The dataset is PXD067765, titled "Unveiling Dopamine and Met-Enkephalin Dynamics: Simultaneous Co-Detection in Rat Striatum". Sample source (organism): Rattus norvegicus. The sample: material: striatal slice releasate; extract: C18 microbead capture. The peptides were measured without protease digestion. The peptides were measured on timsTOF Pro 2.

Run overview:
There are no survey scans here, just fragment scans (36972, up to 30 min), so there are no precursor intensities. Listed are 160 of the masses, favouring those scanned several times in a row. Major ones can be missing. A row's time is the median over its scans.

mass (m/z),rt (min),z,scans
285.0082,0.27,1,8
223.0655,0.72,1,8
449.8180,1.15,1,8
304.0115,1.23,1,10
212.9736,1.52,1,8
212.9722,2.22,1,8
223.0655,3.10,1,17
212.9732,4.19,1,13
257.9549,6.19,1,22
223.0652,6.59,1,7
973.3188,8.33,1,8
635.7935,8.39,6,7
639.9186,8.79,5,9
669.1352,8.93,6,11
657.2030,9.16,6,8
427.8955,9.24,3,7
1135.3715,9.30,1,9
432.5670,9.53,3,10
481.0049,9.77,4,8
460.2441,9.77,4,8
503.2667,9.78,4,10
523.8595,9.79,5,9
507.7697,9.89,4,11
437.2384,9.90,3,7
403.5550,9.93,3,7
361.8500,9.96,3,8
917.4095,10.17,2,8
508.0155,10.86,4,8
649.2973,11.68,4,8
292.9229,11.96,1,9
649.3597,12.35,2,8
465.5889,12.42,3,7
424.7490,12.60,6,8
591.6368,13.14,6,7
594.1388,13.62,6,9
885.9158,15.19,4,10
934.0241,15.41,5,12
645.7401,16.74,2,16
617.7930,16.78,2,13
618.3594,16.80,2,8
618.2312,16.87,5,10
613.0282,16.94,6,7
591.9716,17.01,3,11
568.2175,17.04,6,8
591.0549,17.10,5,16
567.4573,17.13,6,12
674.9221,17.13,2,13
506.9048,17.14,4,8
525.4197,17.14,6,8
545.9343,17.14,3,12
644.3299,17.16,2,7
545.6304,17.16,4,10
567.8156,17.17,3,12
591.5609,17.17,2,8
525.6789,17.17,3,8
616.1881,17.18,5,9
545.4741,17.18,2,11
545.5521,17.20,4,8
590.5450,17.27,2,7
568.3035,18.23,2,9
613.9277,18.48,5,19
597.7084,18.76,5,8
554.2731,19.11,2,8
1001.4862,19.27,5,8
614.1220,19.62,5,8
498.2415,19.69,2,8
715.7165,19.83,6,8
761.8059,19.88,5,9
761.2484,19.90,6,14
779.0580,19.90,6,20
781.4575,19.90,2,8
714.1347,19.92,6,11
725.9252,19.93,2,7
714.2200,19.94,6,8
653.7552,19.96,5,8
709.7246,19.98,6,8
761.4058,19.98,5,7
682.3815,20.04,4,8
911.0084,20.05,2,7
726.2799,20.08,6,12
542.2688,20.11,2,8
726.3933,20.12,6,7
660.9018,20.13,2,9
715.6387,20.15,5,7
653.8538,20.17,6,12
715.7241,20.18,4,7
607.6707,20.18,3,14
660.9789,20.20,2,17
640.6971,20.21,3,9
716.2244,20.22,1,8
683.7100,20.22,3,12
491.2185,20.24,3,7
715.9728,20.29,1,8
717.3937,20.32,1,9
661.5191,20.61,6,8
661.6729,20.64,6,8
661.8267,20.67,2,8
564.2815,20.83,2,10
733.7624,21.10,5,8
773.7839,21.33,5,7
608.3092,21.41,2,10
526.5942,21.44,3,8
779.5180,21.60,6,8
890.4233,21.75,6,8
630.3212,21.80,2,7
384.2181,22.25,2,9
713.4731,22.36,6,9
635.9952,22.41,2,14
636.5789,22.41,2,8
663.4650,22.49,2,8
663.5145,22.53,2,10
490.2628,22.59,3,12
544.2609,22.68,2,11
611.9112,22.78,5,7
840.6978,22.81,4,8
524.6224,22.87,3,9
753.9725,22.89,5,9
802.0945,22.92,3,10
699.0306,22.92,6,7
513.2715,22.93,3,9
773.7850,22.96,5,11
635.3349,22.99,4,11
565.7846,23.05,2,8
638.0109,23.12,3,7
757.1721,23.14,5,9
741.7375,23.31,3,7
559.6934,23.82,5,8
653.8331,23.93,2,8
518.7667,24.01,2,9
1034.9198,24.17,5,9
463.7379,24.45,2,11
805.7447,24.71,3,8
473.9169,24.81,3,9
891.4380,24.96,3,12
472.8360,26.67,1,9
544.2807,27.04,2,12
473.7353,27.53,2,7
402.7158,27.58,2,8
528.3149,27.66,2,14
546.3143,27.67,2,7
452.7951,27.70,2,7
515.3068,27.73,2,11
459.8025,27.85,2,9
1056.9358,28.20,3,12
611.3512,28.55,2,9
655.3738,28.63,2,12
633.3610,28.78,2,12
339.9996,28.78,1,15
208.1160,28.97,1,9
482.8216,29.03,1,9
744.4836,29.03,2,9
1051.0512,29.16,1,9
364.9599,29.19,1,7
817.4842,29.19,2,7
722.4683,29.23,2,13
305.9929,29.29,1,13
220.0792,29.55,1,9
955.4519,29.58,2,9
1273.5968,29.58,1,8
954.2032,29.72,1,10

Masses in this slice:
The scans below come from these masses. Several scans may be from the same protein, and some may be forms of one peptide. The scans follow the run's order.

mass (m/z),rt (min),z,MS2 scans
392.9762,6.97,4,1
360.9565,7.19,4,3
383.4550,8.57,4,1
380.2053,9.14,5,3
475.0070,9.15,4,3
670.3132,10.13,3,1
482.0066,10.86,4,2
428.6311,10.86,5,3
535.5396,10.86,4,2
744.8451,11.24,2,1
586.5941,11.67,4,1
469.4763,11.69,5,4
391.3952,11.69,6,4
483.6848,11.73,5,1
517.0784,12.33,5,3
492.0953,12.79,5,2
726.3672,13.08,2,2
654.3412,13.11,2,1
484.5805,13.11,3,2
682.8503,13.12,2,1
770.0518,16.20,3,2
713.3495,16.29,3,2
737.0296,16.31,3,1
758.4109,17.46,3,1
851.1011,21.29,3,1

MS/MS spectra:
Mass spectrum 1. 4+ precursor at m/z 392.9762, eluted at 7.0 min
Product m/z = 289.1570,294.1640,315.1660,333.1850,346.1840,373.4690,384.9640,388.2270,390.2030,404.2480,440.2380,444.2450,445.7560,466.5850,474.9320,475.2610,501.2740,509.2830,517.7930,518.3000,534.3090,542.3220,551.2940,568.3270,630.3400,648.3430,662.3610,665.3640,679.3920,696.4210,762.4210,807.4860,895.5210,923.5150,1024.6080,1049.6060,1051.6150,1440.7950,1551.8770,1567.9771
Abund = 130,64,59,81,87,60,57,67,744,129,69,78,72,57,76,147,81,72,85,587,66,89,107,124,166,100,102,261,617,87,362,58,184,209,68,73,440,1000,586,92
Peptide call: KHRKEKPFKTGRG [confident, 99%]
From: Microtubule-associated protein 2 (Map2, P15146)
Peak identities: 289.1570 (y3), 294.1640 (int HR), 333.1850 (y6++), 390.2030 (y4), 404.2480 (b6++), 445.7560 (y8++), 501.2740 (y5-NH3), 517.7930 (b8-NH3++), 518.3000 (y5), 551.2940 (int HRKE), 648.3430 (y6-NH3), 662.3610 (b5-NH3), 665.3640 (y6), 679.3920 (b5), 762.4210 (y7), 807.4860 (b6), 1051.6150 (b8), 1440.7950 (y12)

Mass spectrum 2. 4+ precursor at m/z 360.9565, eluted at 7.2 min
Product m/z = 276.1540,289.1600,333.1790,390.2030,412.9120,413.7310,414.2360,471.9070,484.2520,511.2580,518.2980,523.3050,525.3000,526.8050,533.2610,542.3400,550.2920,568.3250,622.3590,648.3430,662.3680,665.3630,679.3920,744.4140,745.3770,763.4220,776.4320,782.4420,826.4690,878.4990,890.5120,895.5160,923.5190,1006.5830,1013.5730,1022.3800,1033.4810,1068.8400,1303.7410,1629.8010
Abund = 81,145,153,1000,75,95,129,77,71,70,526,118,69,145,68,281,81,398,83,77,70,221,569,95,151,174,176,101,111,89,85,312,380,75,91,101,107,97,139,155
Compared with scan 1, the neutral mass is about 128.08 Da lighter. Recurring here: scan 1's y3, y4, y5, y6 and y6++. Shifted by that mass: that scan's b6 to 679.3920 (b5 here), b8 to 923.5190 (b7 here).
Peptide call: HRKEKPFKTGRG [confident, 99%]
From: Microtubule-associated protein 2 (Map2, P15146)
Peak identities: 276.1540 (b4++), 289.1600 (y3), 333.1790 (y6++), 390.2030 (y4), 414.2360 (int RKE), 518.2980 (y5), 542.3400 (int RKEK), 568.3250 (b9-NH3++), 648.3430 (y6-NH3), 662.3680 (b5-NH3), 665.3630 (y6), 679.3920 (b5), 744.4140 (y7-H2O), 745.3770 (y7-NH3), 776.4320 (b6), 890.5120 (y8), 895.5160 (a7), 923.5190 (b7), 1303.7410 (y11)

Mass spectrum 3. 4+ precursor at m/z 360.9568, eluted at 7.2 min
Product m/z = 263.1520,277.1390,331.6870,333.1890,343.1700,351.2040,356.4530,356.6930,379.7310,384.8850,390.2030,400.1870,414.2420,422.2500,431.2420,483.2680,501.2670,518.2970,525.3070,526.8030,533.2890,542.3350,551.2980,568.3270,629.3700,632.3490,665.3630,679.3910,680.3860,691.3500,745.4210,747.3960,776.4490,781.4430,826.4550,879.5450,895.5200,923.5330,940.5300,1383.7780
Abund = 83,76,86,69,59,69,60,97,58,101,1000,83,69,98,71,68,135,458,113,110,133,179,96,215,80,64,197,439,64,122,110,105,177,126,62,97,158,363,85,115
Same precursor as scan 2 and at about the same time. The peaks in common include scan 2's b5, b6, y4, y5 and y6.
Peptide call: HRKEKPFKTGRG [confident, 99%]
From: Microtubule-associated protein 2 (Map2, P15146)
Peak identities: 277.1390 (b2-NH3), 331.6870 (b5-NH3++), 333.1890 (y6++), 351.2040 (b8+++), 356.4530 (precursor-H2O++++), 356.6930 (precursor-NH3++++), 384.8850 (b9+++), 390.2030 (y4), 414.2420 (int RKE), 422.2500 (b3), 501.2670 (y5-NH3), 518.2970 (y5), 533.2890 (b4-H2O), 542.3350 (int RKEK), 551.2980 (b4), 665.3630 (y6), 679.3910 (b5), 680.3860 (b5 iso1), 776.4490 (b6)

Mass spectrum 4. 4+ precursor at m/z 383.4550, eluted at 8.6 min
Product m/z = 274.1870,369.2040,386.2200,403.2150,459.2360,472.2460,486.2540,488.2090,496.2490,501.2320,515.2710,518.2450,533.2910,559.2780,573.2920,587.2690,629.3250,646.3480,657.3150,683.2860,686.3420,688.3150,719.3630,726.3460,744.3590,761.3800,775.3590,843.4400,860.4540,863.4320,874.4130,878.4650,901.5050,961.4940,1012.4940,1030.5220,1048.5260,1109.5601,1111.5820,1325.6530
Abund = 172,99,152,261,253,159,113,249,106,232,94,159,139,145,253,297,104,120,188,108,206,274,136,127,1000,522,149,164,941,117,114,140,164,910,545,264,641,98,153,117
Peptide call: KKEPSTVSRDEVR [confident, 99%]
From: Microtubule-associated protein 2 (Map2, P15146)
Peak identities: 274.1870 (y2), 369.2040 (b3-NH3), 386.2200 (b3), 403.2150 (y3), 472.2460 (y8-H2O++), 488.2090 (int SRDE), 501.2320 (y4-NH3), 518.2450 (y4), 573.2920 (y10++), 629.3250 (b11++), 657.3150 (y5-NH3), 744.3590 (y6-NH3), 761.3800 (y6), 843.4400 (y7-NH3), 860.4540 (y7), 961.4940 (y8), 1030.5220 (y9-H2O), 1048.5260 (y9), 1111.5820 (b10-NH3)

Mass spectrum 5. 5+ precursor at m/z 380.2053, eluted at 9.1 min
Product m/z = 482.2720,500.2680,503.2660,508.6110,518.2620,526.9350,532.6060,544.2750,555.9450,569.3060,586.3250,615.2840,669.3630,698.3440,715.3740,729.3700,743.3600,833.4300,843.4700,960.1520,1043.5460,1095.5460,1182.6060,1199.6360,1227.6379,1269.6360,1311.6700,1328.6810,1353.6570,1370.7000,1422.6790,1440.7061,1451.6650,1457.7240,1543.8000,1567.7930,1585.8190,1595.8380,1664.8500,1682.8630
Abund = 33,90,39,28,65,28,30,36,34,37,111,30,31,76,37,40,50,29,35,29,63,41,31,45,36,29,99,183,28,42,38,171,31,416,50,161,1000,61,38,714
Peptide call: TIPKEERAEKEARRPS [confident, 99%]
From: Microtubule-associated protein 2 (Map2, P15146)
Peak identities: 569.3060 (y5-NH3), 586.3250 (y5), 698.3440 (y6-NH3), 715.3740 (y6), 729.3700 (y12++), 833.4300 (y14-NH3++), 843.4700 (y7), 1043.5460 (y9), 1199.6360 (y10), 1311.6700 (b11), 1328.6810 (y11), 1440.7061 (y12-NH3), 1457.7240 (y12), 1567.7930 (y13-H2O), 1585.8190 (y13), 1664.8500 (y14-H2O), 1682.8630 (y14)

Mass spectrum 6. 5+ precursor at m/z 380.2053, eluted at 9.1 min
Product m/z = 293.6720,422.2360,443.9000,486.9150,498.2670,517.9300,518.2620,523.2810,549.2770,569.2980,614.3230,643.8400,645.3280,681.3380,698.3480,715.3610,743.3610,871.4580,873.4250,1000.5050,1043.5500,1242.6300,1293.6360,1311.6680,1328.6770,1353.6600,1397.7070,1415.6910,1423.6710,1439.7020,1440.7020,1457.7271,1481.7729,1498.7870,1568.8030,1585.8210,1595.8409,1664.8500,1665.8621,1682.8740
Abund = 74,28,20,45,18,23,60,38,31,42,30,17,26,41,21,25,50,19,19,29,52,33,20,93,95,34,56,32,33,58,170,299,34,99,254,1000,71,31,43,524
The same precursor as scan 5 and at about the same time. Recurring here: that scan's b11, y6, y9, y11, y12, y13 and y14.
Peptide call: TIPKEERAEKEARRPS [confident, 99%]
From: Microtubule-associated protein 2 (Map2, P15146)
Peak identities: 293.6720 (y5++), 422.2360 (y7++), 498.2670 (y4-NH3), 569.2980 (y5-NH3), 681.3380 (b6-NH3), 698.3480 (b6), 715.3610 (y6), 1043.5500 (y9), 1293.6360 (b11-H2O), 1311.6680 (b11), 1328.6770 (y11), 1439.7020 (y12-H2O), 1440.7020 (y12-NH3), 1457.7271 (y12), 1568.8030 (y13-NH3), 1585.8210 (y13), 1664.8500 (y14-H2O), 1665.8621 (y14-NH3), 1682.8740 (y14)

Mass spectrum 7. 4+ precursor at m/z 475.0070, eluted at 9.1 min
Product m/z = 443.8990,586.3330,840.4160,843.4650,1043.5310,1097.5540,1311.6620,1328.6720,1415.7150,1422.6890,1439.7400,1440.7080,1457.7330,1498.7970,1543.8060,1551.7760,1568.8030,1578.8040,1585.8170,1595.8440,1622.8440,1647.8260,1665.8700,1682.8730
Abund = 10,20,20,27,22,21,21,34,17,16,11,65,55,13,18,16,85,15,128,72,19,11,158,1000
The same neutral mass as scan 5, in a different charge state and at about the same time. The peaks in common include scan 5's b11, y5, y7, y9, y11, y12, y13 and y14.
Peptide call: TIPKEERAEKEARRPS [probable, 90%]
From: Microtubule-associated protein 2 (Map2, P15146)
Peak identities: 586.3330 (y5), 843.4650 (y7), 1043.5310 (y9), 1311.6620 (b11), 1328.6720 (y11), 1439.7400 (y12-H2O), 1440.7080 (y12-NH3), 1457.7330 (y12), 1568.8030 (y13-NH3), 1585.8170 (y13), 1665.8700 (y14-NH3), 1682.8730 (y14)

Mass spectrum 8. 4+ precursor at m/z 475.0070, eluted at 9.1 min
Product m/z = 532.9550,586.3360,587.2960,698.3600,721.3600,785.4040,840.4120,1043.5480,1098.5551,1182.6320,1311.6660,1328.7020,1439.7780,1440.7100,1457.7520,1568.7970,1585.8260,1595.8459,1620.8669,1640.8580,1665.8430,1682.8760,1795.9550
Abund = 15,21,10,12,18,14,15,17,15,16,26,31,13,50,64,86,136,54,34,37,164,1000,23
The same precursor as scan 7 and at about the same time. Shared peaks include scan 7's b11, y5, y9, y12, y13 and y14.
Peptide call: TIPKEERAEKEARRPS [confident, 99%]
From: Microtubule-associated protein 2 (Map2, P15146)
Peak identities: 586.3360 (y5), 698.3600 (b6), 1043.5480 (y9), 1182.6320 (b10), 1311.6660 (b11), 1328.7020 (y11), 1440.7100 (y12-NH3), 1457.7520 (y12), 1568.7970 (y13-NH3), 1585.8260 (y13), 1665.8430 (y14-NH3), 1682.8760 (y14), 1795.9550 (y15)

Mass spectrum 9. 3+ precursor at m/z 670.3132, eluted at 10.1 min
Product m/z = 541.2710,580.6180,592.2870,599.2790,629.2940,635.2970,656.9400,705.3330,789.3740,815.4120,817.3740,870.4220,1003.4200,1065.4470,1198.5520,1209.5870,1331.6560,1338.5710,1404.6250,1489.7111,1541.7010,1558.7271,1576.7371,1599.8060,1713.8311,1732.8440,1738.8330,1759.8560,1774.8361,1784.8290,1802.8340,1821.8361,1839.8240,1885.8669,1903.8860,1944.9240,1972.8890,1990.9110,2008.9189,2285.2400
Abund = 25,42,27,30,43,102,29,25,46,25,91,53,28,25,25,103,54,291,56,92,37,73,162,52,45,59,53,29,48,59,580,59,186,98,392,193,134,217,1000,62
Peptide call: M[+15.9949]ESLKPDEGKKETSPETS [probable, 90%]
From: Microtubule-associated protein 2 (Map2, P15146)
Peak identities: 789.3740 (a7), 817.3740 (b7), 1003.4200 (b9), 1404.6250 (y13), 1489.7111 (b13), 1558.7271 (b14-H2O), 1576.7371 (b14), 1732.8440 (y16), 1738.8330 (b16-CH4SO), 1774.8361 (a16), 1784.8290 (b16-H2O), 1802.8340 (b16), 1885.8669 (b17-H2O), 1903.8860 (b17), 2008.9189 (precursor)

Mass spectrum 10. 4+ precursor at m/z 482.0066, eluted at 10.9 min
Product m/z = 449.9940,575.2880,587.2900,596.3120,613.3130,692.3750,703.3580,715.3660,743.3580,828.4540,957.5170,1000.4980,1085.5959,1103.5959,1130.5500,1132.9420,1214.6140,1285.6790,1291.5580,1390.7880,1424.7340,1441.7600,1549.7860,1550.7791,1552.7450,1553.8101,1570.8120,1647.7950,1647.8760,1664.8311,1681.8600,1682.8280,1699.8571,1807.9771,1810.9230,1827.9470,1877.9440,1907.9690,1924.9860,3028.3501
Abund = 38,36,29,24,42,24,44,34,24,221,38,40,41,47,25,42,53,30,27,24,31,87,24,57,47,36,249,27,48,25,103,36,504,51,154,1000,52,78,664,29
Peptide call: PKEERAEKEARRPSLE [confident, 99%]
From: Microtubule-associated protein 2 (Map2, P15146)
Peak identities: 828.4540 (y7), 957.5170 (y8), 1085.5959 (y9), 1214.6140 (y10), 1285.6790 (y11), 1424.7340 (y12-NH3), 1441.7600 (y12), 1552.7450 (y13-H2O), 1553.8101 (y13-NH3), 1570.8120 (y13), 1647.8760 (b14-NH3), 1664.8311 (b14), 1681.8600 (y14-H2O), 1682.8280 (y14-NH3), 1699.8571 (y14), 1810.9230 (y15-NH3), 1827.9470 (y15), 1924.9860 (precursor)

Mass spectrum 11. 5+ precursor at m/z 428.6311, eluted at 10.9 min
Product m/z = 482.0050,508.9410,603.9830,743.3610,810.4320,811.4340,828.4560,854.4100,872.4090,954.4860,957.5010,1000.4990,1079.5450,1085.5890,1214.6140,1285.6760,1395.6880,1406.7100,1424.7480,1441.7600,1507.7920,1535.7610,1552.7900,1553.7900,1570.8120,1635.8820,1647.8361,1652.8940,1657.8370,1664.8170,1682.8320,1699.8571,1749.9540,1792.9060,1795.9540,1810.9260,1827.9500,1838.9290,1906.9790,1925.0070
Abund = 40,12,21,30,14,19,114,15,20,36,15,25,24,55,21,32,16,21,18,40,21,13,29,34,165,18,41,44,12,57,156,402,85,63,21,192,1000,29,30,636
Relative to scan 10, the neutral mass is about 214.12 Da heavier. Shared peaks include scan 10's y8, y9, y10, y11, y12, y13, y14 and y15.
Peptide call: TIPKEERAEKEARRPSLE [confident, 99%]
From: Microtubule-associated protein 2 (Map2, P15146)
Peak identities: 810.4320 (y7-H2O), 811.4340 (y7-NH3), 828.4560 (y7), 954.4860 (y16-NH3++), 957.5010 (y8), 1085.5890 (y9), 1214.6140 (y10), 1285.6760 (y11), 1424.7480 (y12-NH3), 1441.7600 (y12), 1552.7900 (y13-H2O), 1553.7900 (y13-NH3), 1570.8120 (y13), 1682.8320 (y14-NH3), 1699.8571 (y14), 1810.9260 (y15-NH3), 1827.9500 (y15), 1906.9790 (y16-H2O), 1925.0070 (y16)

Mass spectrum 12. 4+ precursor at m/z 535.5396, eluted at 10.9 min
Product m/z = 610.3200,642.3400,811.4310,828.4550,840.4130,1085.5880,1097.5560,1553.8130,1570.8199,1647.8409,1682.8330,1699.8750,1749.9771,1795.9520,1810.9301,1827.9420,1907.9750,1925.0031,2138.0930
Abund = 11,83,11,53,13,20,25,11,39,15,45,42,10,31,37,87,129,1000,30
Same neutral mass as scan 11, in a different charge state and at about the same time. Shared peaks include that scan's y7, y9, y13, y14, y15 and y16.
Peptide call: TIPKEERAEKEARRPSLE [probable, 90%]
From: Microtubule-associated protein 2 (Map2, P15146)
Peak identities: 642.3400 (y16+++), 811.4310 (y7-NH3), 828.4550 (y7), 1085.5880 (y9), 1553.8130 (y13-NH3), 1570.8199 (y13), 1682.8330 (y14-NH3), 1699.8750 (y14), 1810.9301 (y15-NH3), 1827.9420 (y15), 1907.9750 (y16-NH3), 1925.0031 (y16)

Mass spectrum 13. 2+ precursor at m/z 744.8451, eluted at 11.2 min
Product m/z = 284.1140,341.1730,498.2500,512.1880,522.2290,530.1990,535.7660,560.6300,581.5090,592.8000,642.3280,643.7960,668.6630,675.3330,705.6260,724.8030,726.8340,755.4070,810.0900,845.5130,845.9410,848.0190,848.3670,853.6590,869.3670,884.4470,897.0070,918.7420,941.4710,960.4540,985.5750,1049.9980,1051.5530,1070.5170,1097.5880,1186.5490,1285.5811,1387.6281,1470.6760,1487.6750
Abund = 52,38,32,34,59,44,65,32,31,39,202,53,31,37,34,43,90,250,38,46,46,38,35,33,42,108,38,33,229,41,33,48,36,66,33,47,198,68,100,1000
Peptide call: TTTDEGELGSHSVR [confident, 99%]
From: Microtubule-associated protein 2 (Map2, P15146)
Peak identities: 530.1990 (b5-H2O), 535.7660 (y10++), 642.3280 (y6), 643.7960 (y12++), 755.4070 (y7), 884.4470 (y8), 941.4710 (y9), 1070.5170 (y10), 1387.6281 (y13)

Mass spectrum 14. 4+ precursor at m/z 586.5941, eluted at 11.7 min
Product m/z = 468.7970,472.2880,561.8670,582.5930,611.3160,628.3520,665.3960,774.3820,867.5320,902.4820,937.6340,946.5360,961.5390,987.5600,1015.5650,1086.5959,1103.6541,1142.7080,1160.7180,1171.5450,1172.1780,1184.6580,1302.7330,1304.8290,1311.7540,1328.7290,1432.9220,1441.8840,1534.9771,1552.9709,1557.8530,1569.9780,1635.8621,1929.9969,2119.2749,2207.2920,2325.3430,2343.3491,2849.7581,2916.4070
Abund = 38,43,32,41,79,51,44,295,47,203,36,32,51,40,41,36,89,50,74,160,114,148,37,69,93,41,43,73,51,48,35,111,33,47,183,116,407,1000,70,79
Peptide call: HSPSRKLILKPAIKYTRPTH [probable, 90%]
From: Microtubule-associated protein 2 (Map2, P15146)
Peak identities: 611.3160 (y5), 774.3820 (y6), 902.4820 (y7), 1015.5650 (y8), 1086.5959 (y9), 1103.6541 (y19++), 1142.7080 (b10-H2O), 1160.7180 (b10), 1172.1780 (precursor++), 1311.7540 (y11), 1441.8840 (b13), 1552.9709 (b14-NH3), 1569.9780 (b14), 2119.2749 (y18), 2343.3491 (precursor)

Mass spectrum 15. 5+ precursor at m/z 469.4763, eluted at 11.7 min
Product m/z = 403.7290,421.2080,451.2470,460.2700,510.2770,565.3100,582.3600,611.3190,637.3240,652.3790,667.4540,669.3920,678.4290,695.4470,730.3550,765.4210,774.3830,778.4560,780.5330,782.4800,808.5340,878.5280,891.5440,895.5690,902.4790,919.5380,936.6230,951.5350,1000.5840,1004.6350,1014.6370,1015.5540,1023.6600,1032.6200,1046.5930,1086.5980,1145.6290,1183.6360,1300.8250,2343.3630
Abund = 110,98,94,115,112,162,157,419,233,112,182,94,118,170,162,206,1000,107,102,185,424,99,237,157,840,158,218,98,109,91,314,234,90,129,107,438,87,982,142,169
The same neutral mass as scan 14, at another charge and at about the same time. The peaks in common include that scan's y5, y6, y7, y8 and y9.
Peptide call: HSPSRKLILKPAIKYTRPTH [confident, 99%]
From: Microtubule-associated protein 2 (Map2, P15146)
Peak identities: 403.7290 (b7++), 421.2080 (int YTR), 460.2700 (b8++), 510.2770 (y4), 582.3600 (int PSRKL), 611.3190 (y5), 695.4470 (int PSRKLI), 774.3830 (y6), 891.5440 (a8), 902.4790 (y7), 919.5380 (b8), 1004.6350 (a9), 1015.5540 (y8), 1032.6200 (b9), 1086.5980 (y9), 1183.6360 (y10), 2343.3630 (precursor)

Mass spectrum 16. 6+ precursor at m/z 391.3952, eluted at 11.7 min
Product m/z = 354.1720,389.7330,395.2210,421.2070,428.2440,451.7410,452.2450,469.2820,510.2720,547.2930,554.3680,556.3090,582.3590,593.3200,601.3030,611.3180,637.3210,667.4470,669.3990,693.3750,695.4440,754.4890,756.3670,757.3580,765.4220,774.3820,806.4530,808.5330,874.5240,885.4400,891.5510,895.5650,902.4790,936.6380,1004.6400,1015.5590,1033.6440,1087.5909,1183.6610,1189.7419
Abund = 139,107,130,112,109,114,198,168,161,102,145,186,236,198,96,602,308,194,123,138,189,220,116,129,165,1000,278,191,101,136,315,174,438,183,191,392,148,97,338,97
Same neutral mass as scan 15, in a different charge state and at about the same time. The peaks in common include that scan's y4, y5, y6, y7, y8 and y10.
Peptide call: HSPSRKLILKPAIKYTRPTH [probable, 90%]
From: Microtubule-associated protein 2 (Map2, P15146)
Peak identities: 354.1720 (y3), 395.2210 (y10+++), 451.7410 (y7++), 469.2820 (int PSRK), 510.2720 (y4), 582.3590 (int PSRKL), 593.3200 (y5-H2O), 611.3180 (y5), 693.3750 (b6), 695.4440 (int PSRKLI), 756.3670 (y6-H2O), 757.3580 (y6-NH3), 774.3820 (y6), 806.4530 (b7), 885.4400 (y7-NH3), 902.4790 (y7), 1015.5590 (y8), 1183.6610 (y10)

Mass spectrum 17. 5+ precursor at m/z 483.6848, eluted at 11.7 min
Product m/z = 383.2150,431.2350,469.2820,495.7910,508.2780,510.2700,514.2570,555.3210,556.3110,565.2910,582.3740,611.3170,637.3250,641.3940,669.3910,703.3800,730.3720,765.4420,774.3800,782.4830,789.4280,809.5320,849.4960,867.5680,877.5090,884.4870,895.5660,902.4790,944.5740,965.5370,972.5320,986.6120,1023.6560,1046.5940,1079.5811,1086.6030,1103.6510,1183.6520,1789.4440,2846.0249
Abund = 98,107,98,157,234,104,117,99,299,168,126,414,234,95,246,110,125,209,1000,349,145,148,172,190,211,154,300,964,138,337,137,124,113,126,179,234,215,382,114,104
Compared with scan 14, the neutral mass is about 71.04 Da heavier. The peaks in common include scan 14's y5, y6, y7 and y9.
Peptide call: AHSPSRKLILKPAIKYTRPTH [confident, 99%]
From: Microtubule-associated protein 2 (Map2, P15146)
Peak identities: 469.2820 (int PSRK), 495.7910 (b9++), 508.2780 (y8++), 510.2700 (y4), 582.3740 (int PSRKL), 611.3170 (y5), 774.3800 (y6), 849.4960 (a8), 877.5090 (b8), 884.4870 (y7-H2O), 902.4790 (y7), 944.5740 (b17-NH3++), 972.5320 (b9-H2O), 1086.6030 (y9), 1103.6510 (b10), 1183.6520 (y10)

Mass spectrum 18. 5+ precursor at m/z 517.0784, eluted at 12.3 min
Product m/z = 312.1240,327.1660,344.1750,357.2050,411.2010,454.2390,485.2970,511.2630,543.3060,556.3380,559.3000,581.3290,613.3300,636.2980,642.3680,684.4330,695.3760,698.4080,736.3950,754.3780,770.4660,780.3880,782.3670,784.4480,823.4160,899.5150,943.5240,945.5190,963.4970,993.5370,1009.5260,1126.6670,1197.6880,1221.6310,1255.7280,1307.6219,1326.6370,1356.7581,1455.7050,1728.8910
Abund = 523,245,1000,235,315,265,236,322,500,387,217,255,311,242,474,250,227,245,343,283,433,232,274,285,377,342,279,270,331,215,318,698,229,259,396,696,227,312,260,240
Peptide call: SSHVKDGAKVSETEVKEKVAKPDL [confident, 99%]
From: Microtubule-associated protein 2 (Map2, P15146)
Peak identities: 312.1240 (b3), 344.1750 (y3), 357.2050 (int EVK), 411.2010 (b4), 485.2970 (int VKEK), 543.3060 (y5), 636.2980 (b6-H2O), 642.3680 (y6), 754.3780 (a8), 770.4660 (y7), 782.3670 (b8), 899.5150 (y8), 1009.5260 (b10), 1126.6670 (y10), 1255.7280 (y11), 1326.6370 (b13), 1356.7581 (y12), 1455.7050 (b14)

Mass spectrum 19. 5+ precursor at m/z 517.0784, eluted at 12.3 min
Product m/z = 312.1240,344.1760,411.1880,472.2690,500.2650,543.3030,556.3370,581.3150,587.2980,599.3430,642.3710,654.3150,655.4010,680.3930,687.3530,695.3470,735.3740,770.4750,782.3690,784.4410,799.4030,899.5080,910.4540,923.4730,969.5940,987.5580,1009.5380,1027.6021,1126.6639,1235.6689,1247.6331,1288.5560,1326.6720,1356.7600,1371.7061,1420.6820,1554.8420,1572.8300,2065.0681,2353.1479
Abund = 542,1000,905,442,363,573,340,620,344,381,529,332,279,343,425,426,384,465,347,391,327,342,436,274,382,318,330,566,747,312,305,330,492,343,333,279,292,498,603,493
Same precursor as scan 18 and at about the same time. The peaks in common include that scan's b10, y3, y5, y6, y7, y8, y10 and y12.
Peptide call: SSHVKDGAKVSETEVKEKVAKPDL [confident, 99%]
From: Microtubule-associated protein 2 (Map2, P15146)
Peak identities: 312.1240 (b3), 344.1760 (y3), 411.1880 (b4), 472.2690 (y4), 543.3030 (y5), 642.3710 (y6), 654.3150 (b6), 770.4750 (y7), 782.3690 (b8), 899.5080 (y8), 910.4540 (b9), 1009.5380 (b10), 1027.6021 (y9), 1126.6639 (y10), 1247.6331 (y23++), 1326.6720 (b13), 1356.7600 (y12), 1554.8420 (y14-H2O), 1572.8300 (y14)

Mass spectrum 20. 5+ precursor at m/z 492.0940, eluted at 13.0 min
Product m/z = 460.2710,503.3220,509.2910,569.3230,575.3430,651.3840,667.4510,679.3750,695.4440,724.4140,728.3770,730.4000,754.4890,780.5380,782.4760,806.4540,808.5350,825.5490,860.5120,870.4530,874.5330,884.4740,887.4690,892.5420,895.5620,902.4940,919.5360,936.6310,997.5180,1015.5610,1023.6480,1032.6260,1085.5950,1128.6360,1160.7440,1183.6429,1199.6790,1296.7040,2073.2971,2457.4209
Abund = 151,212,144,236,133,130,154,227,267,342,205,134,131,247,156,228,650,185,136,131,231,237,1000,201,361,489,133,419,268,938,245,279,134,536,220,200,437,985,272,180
Compared with scan 14, this peptide measures about 113.09 Da heavier. The peaks in common include that scan's b10. Moved by the same mass: that scan's y5 to 724.4140 (y6 here), y6 to 887.4690 (y7 here), y7 to 1015.5610 (y8 here), y8 to 1128.6360 (y9 here), y9 to 1199.6790 (y10 here).
Peptide call: HSPSRKLILKPAIKYTRPTHL [probable, 90%]
From: Microtubule-associated protein 2 (Map2, P15146)
Peak identities: 460.2710 (b8++), 695.4440 (int PSRKLI), 724.4140 (y6), 806.4540 (b7), 870.4530 (y7-NH3), 887.4690 (y7), 902.4940 (b8-NH3), 919.5360 (b8), 1015.5610 (y8), 1032.6260 (b9), 1128.6360 (y9), 1160.7440 (b10), 1199.6790 (y10), 1296.7040 (y11)

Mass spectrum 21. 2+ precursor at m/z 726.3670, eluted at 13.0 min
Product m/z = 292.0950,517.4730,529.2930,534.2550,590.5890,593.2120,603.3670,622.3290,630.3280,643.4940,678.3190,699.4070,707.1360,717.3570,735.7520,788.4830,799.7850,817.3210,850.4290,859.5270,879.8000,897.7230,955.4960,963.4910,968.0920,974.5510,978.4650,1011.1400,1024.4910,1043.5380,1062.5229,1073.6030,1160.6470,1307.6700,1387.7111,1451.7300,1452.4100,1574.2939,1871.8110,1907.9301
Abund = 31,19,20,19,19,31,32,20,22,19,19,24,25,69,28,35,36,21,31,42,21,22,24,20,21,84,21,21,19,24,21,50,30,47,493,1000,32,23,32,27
Peptide call: SGM[+15.9949]SVDAGKTIELK [confident, 99%]
From: Microtubule-associated protein 2 (Map2, P15146)
Peak identities: 292.0950 (b3), 593.2120 (b6), 603.3670 (y5), 717.3570 (precursor-H2O++), 788.4830 (y7), 859.5270 (y8), 974.5510 (y9), 1073.6030 (y10), 1160.6470 (y11), 1307.6700 (y12), 1451.7300 (precursor)

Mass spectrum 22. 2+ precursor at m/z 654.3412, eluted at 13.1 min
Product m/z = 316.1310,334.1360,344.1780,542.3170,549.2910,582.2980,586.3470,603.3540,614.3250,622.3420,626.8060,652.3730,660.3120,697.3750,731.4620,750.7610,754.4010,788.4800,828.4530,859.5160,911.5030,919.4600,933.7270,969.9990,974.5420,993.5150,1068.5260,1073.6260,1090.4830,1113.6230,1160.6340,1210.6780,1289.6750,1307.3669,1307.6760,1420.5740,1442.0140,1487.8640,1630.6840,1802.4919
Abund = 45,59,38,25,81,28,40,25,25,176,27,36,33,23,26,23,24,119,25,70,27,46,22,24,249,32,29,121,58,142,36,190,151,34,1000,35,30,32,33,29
Compared with scan 21, the neutral mass is about 144.05 Da lighter. Recurring here: scan 21's y5, y7, y8, y9, y10 and y11.
Peptide call: M[+15.9949]SVDAGKTIELK [confident, 99%]
From: Microtubule-associated protein 2 (Map2, P15146)
Peak identities: 316.1310 (b3-H2O), 334.1360 (b3), 344.1780 (int TIE), 586.3470 (y5-NH3), 603.3540 (y5), 622.3420 (precursor-CH4SO++), 731.4620 (y6), 788.4800 (y7), 859.5160 (y8), 919.4600 (b9), 974.5420 (y9), 1073.6260 (y10), 1160.6340 (y11), 1307.6760 (precursor)

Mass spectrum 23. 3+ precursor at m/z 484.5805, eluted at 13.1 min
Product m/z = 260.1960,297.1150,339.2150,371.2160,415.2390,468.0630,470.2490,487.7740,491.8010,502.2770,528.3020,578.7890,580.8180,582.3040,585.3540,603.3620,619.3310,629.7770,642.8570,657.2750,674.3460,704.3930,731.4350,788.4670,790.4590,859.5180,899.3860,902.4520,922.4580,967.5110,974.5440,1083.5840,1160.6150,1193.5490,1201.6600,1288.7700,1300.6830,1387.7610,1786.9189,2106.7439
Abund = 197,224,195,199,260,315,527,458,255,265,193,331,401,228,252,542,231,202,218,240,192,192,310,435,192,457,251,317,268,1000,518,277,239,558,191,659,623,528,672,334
Same neutral mass as scan 21, at another charge and at about the same time. Recurring here: that scan's y5, y7, y8 and y9.
Peptide call: SGM[+15.9949]SVDAGKTIELK [probable, 90%]
From: Microtubule-associated protein 2 (Map2, P15146)
Peak identities: 260.1960 (y2), 371.2160 (y3-H2O), 487.7740 (y9++), 528.3020 (y10-H2O++), 580.8180 (y11++), 585.3540 (y5-H2O), 603.3620 (y5), 657.2750 (b8-CH4SO), 674.3460 (y13-NH3++), 731.4350 (y6), 788.4670 (y7), 859.5180 (y8), 974.5440 (y9), 1160.6150 (y11), 1300.6830 (y13-CH4SO)

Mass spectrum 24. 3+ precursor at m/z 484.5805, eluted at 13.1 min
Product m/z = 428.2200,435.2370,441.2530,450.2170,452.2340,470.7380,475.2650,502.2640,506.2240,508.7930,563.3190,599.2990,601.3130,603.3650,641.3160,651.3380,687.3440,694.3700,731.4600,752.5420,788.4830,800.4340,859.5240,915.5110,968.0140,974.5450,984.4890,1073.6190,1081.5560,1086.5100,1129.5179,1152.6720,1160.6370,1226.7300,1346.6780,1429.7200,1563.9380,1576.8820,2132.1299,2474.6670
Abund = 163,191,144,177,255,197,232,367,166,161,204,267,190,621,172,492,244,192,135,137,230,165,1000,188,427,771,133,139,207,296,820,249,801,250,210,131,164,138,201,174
The same precursor as scan 23 and at about the same time. Shared peaks include that scan's y5, y7, y8, y9 and y11.
Peptide call: SGM[+15.9949]SVDAGKTIELK [confident, 99%]
From: Microtubule-associated protein 2 (Map2, P15146)
Peak identities: 603.3650 (y5), 731.4600 (y6), 788.4830 (y7), 859.5240 (y8), 974.5450 (y9), 1073.6190 (y10), 1160.6370 (y11), 1346.6780 (y13-H2O)

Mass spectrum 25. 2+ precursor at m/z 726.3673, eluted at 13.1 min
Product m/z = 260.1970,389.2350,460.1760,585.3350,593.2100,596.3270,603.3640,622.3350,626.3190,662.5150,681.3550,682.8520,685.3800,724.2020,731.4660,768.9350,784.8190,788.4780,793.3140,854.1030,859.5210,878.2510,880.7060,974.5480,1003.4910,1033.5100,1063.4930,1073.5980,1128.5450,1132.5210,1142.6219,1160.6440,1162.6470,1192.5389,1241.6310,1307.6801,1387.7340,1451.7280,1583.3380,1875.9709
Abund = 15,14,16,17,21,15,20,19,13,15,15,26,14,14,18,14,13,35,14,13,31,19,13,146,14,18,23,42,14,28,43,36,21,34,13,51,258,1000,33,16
The same neutral mass as scan 23, in a different charge state and at about the same time. Shared peaks include that scan's y2, y5, y7, y8 and y9.
Peptide call: SGM[+15.9949]SVDAGKTIELK [confident, 99%]
From: Microtubule-associated protein 2 (Map2, P15146)
Peak identities: 260.1970 (y2), 389.2350 (y3), 460.1760 (b5-H2O), 593.2100 (b6), 603.3640 (y5), 682.8520 (y13++), 731.4660 (y6), 788.4780 (y7), 859.5210 (y8), 974.5480 (y9), 1063.4930 (b11), 1073.5980 (y10), 1128.5450 (b12-CH4SO), 1142.6219 (y11-H2O), 1160.6440 (y11), 1192.5389 (b12), 1241.6310 (b13-CH4SO), 1307.6801 (y12), 1451.7280 (precursor)

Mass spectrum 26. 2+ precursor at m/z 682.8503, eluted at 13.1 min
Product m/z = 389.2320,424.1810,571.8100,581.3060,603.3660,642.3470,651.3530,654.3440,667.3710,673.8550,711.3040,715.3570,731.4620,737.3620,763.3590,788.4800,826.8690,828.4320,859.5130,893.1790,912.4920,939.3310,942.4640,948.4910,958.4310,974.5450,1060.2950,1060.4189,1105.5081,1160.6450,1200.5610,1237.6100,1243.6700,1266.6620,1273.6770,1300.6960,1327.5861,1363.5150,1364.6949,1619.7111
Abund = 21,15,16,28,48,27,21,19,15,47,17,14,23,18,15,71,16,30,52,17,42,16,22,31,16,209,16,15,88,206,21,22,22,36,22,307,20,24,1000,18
Relative to scan 22, this peptide measures about 57.02 Da heavier. Recurring here: scan 22's y5, y6, y7, y8, y9 and y11.
Peptide call: GM[+15.9949]SVDAGKTIELK [confident, 99%]
From: Microtubule-associated protein 2 (Map2, P15146)
Peak identities: 389.2320 (y3), 571.8100 (y11-H2O++), 603.3660 (y5), 654.3440 (y12++), 673.8550 (precursor-H2O++), 731.4620 (y6), 788.4800 (y7), 859.5130 (y8), 974.5450 (y9), 1105.5081 (b11), 1160.6450 (y11), 1243.6700 (y12-CH4SO), 1364.6949 (precursor)

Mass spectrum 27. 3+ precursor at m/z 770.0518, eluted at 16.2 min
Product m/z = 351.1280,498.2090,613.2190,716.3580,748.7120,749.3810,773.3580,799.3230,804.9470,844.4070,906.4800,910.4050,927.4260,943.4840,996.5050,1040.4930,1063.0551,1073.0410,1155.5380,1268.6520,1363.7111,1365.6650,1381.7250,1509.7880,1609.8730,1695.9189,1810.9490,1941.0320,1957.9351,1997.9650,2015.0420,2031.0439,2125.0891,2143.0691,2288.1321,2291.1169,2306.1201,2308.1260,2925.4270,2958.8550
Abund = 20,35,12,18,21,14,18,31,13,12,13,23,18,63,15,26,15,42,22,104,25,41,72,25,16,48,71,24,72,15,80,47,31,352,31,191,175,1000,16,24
Peptide call: VAAKKDDQSPLDIKVSDFGQM[+15.9949] [confident, 99%]
From: Microtubule-associated protein 2 (Map2, P15146)
Peak identities: 351.1280 (y3), 498.2090 (y4), 613.2190 (y5), 748.7120 (precursor-CH4SO+++), 799.3230 (y7), 804.9470 (b15++), 910.4050 (y8-NH3), 927.4260 (y8), 943.4840 (b9), 1040.4930 (y9), 1063.0551 (b20-H2O++), 1155.5380 (y10), 1268.6520 (b12), 1363.7111 (b13-H2O), 1365.6650 (y12), 1381.7250 (b13), 1509.7880 (b14), 1695.9189 (b16), 1810.9490 (b17), 1941.0320 (b18-NH3), 1957.9351 (b18), 1997.9650 (b19-NH3), 2015.0420 (b19), 2125.0891 (b20-H2O), 2143.0691 (b20), 2308.1260 (precursor)

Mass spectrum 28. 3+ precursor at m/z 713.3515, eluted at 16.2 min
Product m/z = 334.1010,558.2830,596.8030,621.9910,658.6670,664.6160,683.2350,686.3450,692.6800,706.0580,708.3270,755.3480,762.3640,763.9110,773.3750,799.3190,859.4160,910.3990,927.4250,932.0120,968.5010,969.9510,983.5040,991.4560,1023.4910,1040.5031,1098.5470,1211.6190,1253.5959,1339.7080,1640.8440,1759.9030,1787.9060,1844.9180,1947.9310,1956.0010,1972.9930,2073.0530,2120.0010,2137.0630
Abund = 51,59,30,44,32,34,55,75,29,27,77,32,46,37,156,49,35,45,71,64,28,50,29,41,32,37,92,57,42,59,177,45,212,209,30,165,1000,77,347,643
Against scan 27, the neutral mass is about 170.10 Da lighter. The peaks in common include that scan's y7, y8 and y9. Moved by the same mass: scan 27's b9 to 773.3750 (b7 here), b12 to 1098.5470 (b10 here), b13 to 1211.6190 (b11 here), b14 to 1339.7080 (b12 here), b17 to 1640.8440 (b15 here).
Peptide call: AKKDDQSPLDIKVSDFGQM[+15.9949] [confident, 99%]
From: Microtubule-associated protein 2 (Map2, P15146)
Peak identities: 334.1010 (y3-NH3), 558.2830 (b5), 683.2350 (y6-NH3), 686.3450 (b6), 755.3480 (b7-H2O), 773.3750 (b7), 799.3190 (y7), 910.3990 (y8-NH3), 927.4250 (y8), 969.9510 (y17++), 983.5040 (b9), 1023.4910 (y9-NH3), 1040.5031 (y9), 1098.5470 (b10), 1211.6190 (b11), 1339.7080 (b12), 1640.8440 (b15), 1759.9030 (a16), 1787.9060 (b16), 1844.9180 (b17), 1956.0010 (b18-NH3), 1972.9930 (b18)

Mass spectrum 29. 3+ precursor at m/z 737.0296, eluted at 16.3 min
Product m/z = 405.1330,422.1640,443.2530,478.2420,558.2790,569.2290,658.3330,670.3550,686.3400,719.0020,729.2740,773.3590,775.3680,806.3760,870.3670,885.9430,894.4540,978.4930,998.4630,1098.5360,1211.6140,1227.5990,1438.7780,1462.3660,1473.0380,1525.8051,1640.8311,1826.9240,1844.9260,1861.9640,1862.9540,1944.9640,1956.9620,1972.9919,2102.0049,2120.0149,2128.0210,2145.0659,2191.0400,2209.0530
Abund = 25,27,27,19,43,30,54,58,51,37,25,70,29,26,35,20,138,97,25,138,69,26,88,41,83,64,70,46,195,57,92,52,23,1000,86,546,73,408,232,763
Relative to scan 28, this peptide measures about 71.03 Da heavier. Shared peaks include that scan's b5, b6, b7, b10, b11, b15, b17 and b18. Shifted by that mass: scan 28's y7 to 870.3670 (y8 here), y8 to 998.4630 (y9 here).
Peptide call: AKKDDQSPLDIKVSDFGQM[+15.9949]A [confident, 99%]
From: Microtubule-associated protein 2 (Map2, P15146)
Peak identities: 405.1330 (y4-NH3), 422.1640 (y4), 443.2530 (b4), 558.2790 (b5), 569.2290 (y5), 670.3550 (b12++), 686.3400 (b6), 773.3590 (b7), 870.3670 (y8), 885.9430 (b16-NH3++), 894.4540 (b16++), 978.4930 (b18-NH3++), 998.4630 (y9), 1098.5360 (b10), 1211.6140 (b11), 1438.7780 (b13), 1525.8051 (b14), 1640.8311 (b15), 1826.9240 (b17-H2O), 1844.9260 (b17), 1944.9640 (a18), 1972.9919 (b18), 2102.0049 (b19-H2O), 2120.0149 (b19), 2209.0530 (precursor)

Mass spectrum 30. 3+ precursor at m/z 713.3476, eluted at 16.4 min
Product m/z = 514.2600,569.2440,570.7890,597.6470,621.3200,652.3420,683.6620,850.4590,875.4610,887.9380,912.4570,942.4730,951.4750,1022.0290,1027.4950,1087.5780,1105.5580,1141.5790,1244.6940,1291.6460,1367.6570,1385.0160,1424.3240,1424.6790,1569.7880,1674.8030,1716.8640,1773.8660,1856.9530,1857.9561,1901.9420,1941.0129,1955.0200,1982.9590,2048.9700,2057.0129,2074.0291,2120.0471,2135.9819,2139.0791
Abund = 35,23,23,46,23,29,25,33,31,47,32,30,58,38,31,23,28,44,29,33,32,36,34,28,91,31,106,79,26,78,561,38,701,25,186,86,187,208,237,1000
Against scan 29, the neutral mass is about 71.05 Da lighter. Moved by the same mass: scan 29's b10 to 1027.4950 (b9 here), b15 to 1569.7880 (b14 here), b17 to 1773.8660 (b16 here), b18 to 1901.9420 (b17 here), b19 to 2048.9700 (b18 here).
Peptide call: KKDDQSPLDIKVSDFGQM[+15.9949]A [probable, 90%]
From: Microtubule-associated protein 2 (Map2, P15146)
Peak identities: 514.2600 (b9++), 569.2440 (y5), 570.7890 (b10++), 912.4570 (b8), 942.4730 (b17-H2O++), 951.4750 (b17++), 1027.4950 (b9), 1569.7880 (b14), 1716.8640 (b15), 1773.8660 (b16), 1901.9420 (b17), 2048.9700 (b18)

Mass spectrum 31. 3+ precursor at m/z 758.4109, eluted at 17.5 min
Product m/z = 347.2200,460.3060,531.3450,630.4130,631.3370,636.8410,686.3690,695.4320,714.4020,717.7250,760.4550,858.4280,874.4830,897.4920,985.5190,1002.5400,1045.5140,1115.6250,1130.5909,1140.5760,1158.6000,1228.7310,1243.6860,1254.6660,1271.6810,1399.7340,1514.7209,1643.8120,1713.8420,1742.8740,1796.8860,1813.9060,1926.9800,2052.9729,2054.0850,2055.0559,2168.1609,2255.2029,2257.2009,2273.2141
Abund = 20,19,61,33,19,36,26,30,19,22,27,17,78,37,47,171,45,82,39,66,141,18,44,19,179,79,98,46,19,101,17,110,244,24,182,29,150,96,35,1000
Peptide call: GKKETSPETSLIQDEVALKLS [confident, 99%]
From: Microtubule-associated protein 2 (Map2, P15146)
Peak identities: 347.2200 (y3), 460.3060 (y4), 531.3450 (y5), 630.4130 (y6), 631.3370 (b6), 874.4830 (y8), 985.5190 (y9-NH3), 1002.5400 (y9), 1045.5140 (b10), 1115.6250 (y10), 1130.5909 (a11), 1140.5760 (b11-H2O), 1158.6000 (b11), 1228.7310 (y11), 1243.6860 (a12), 1254.6660 (b12-NH3), 1271.6810 (b12), 1399.7340 (b13), 1643.8120 (b15), 1742.8740 (b16), 1796.8860 (b17-NH3), 1813.9060 (b17), 1926.9800 (b18), 2055.0559 (b19), 2168.1609 (b20), 2273.2141 (precursor)

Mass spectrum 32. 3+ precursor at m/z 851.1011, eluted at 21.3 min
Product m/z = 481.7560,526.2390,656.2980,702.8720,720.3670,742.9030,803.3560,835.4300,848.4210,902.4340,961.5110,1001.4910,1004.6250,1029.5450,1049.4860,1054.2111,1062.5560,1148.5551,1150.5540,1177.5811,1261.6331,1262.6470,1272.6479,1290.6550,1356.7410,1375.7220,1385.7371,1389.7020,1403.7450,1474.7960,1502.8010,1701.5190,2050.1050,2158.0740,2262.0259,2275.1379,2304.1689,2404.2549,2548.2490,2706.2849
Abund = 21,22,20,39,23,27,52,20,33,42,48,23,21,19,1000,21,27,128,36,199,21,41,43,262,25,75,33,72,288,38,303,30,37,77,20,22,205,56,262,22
Peptide call: FRSDTLQITDLLVPGSREEFVE [probable, 90%]
From: Microtubule-associated protein 2 (Map2, P15146)
Peak identities: 656.2980 (int PGSREE), 720.3670 (b6), 742.9030 (b13-H2O++), 848.4210 (b7), 961.5110 (b8), 1049.4860 (y9), 1062.5560 (b9), 1148.5551 (y10), 1177.5811 (b10), 1261.6331 (y11), 1272.6479 (b11-H2O), 1290.6550 (b11), 1385.7371 (b12-H2O), 1403.7450 (b12), 1502.8010 (b13), 2158.0740 (b19), 2404.2549 (b21)

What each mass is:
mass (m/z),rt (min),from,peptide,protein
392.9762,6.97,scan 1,KHRKEKPFKTGRG,Map2
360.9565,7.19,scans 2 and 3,HRKEKPFKTGRG,Map2
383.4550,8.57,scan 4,KKEPSTVSRDEVR,Map2
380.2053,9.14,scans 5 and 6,TIPKEERAEKEARRPS,Map2
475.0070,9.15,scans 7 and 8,TIPKEERAEKEARRPS,Map2
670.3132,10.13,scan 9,M[+15.9949]ESLKPDEGKKETSPETS,Map2
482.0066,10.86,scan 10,PKEERAEKEARRPSLE,Map2
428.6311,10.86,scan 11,TIPKEERAEKEARRPSLE,Map2
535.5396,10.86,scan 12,TIPKEERAEKEARRPSLE,Map2
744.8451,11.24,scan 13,TTTDEGELGSHSVR,Map2
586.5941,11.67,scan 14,HSPSRKLILKPAIKYTRPTH,Map2
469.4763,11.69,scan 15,HSPSRKLILKPAIKYTRPTH,Map2
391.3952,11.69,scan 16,HSPSRKLILKPAIKYTRPTH,Map2
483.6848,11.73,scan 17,AHSPSRKLILKPAIKYTRPTH,Map2
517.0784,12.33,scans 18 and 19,SSHVKDGAKVSETEVKEKVAKPDL,Map2
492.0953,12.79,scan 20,HSPSRKLILKPAIKYTRPTHL,Map2
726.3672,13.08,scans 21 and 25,SGM[+15.9949]SVDAGKTIELK,Map2
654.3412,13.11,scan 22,M[+15.9949]SVDAGKTIELK,Map2
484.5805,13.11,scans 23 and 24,SGM[+15.9949]SVDAGKTIELK,Map2
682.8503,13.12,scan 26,GM[+15.9949]SVDAGKTIELK,Map2
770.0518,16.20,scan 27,VAAKKDDQSPLDIKVSDFGQM[+15.9949],Map2
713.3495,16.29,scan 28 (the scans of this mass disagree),AKKDDQSPLDIKVSDFGQM[+15.9949],Map2
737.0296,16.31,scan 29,AKKDDQSPLDIKVSDFGQM[+15.9949]A,Map2
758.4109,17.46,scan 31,GKKETSPETSLIQDEVALKLS,Map2
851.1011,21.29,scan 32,FRSDTLQITDLLVPGSREEFVE,Map2

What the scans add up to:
- Scans 1, 2, 3, 4, 5, 6, 7, 8, 9, 10, 11, 12, 13, 14, 15, 16, 17, 18, 19, 20, 21, 22, 23, 24, 25, 26, 27, 28, 29, 30, 31 and 32: 21 peptides of Microtubule-associated protein 2 (Map2, P15146). These scans cover residues 1043-1078, 1103-1126, 1149-1177, 1257-1278, 1304-1317, 1412-1442, 1454-1466 and 1485-1506 of its 1861 residues.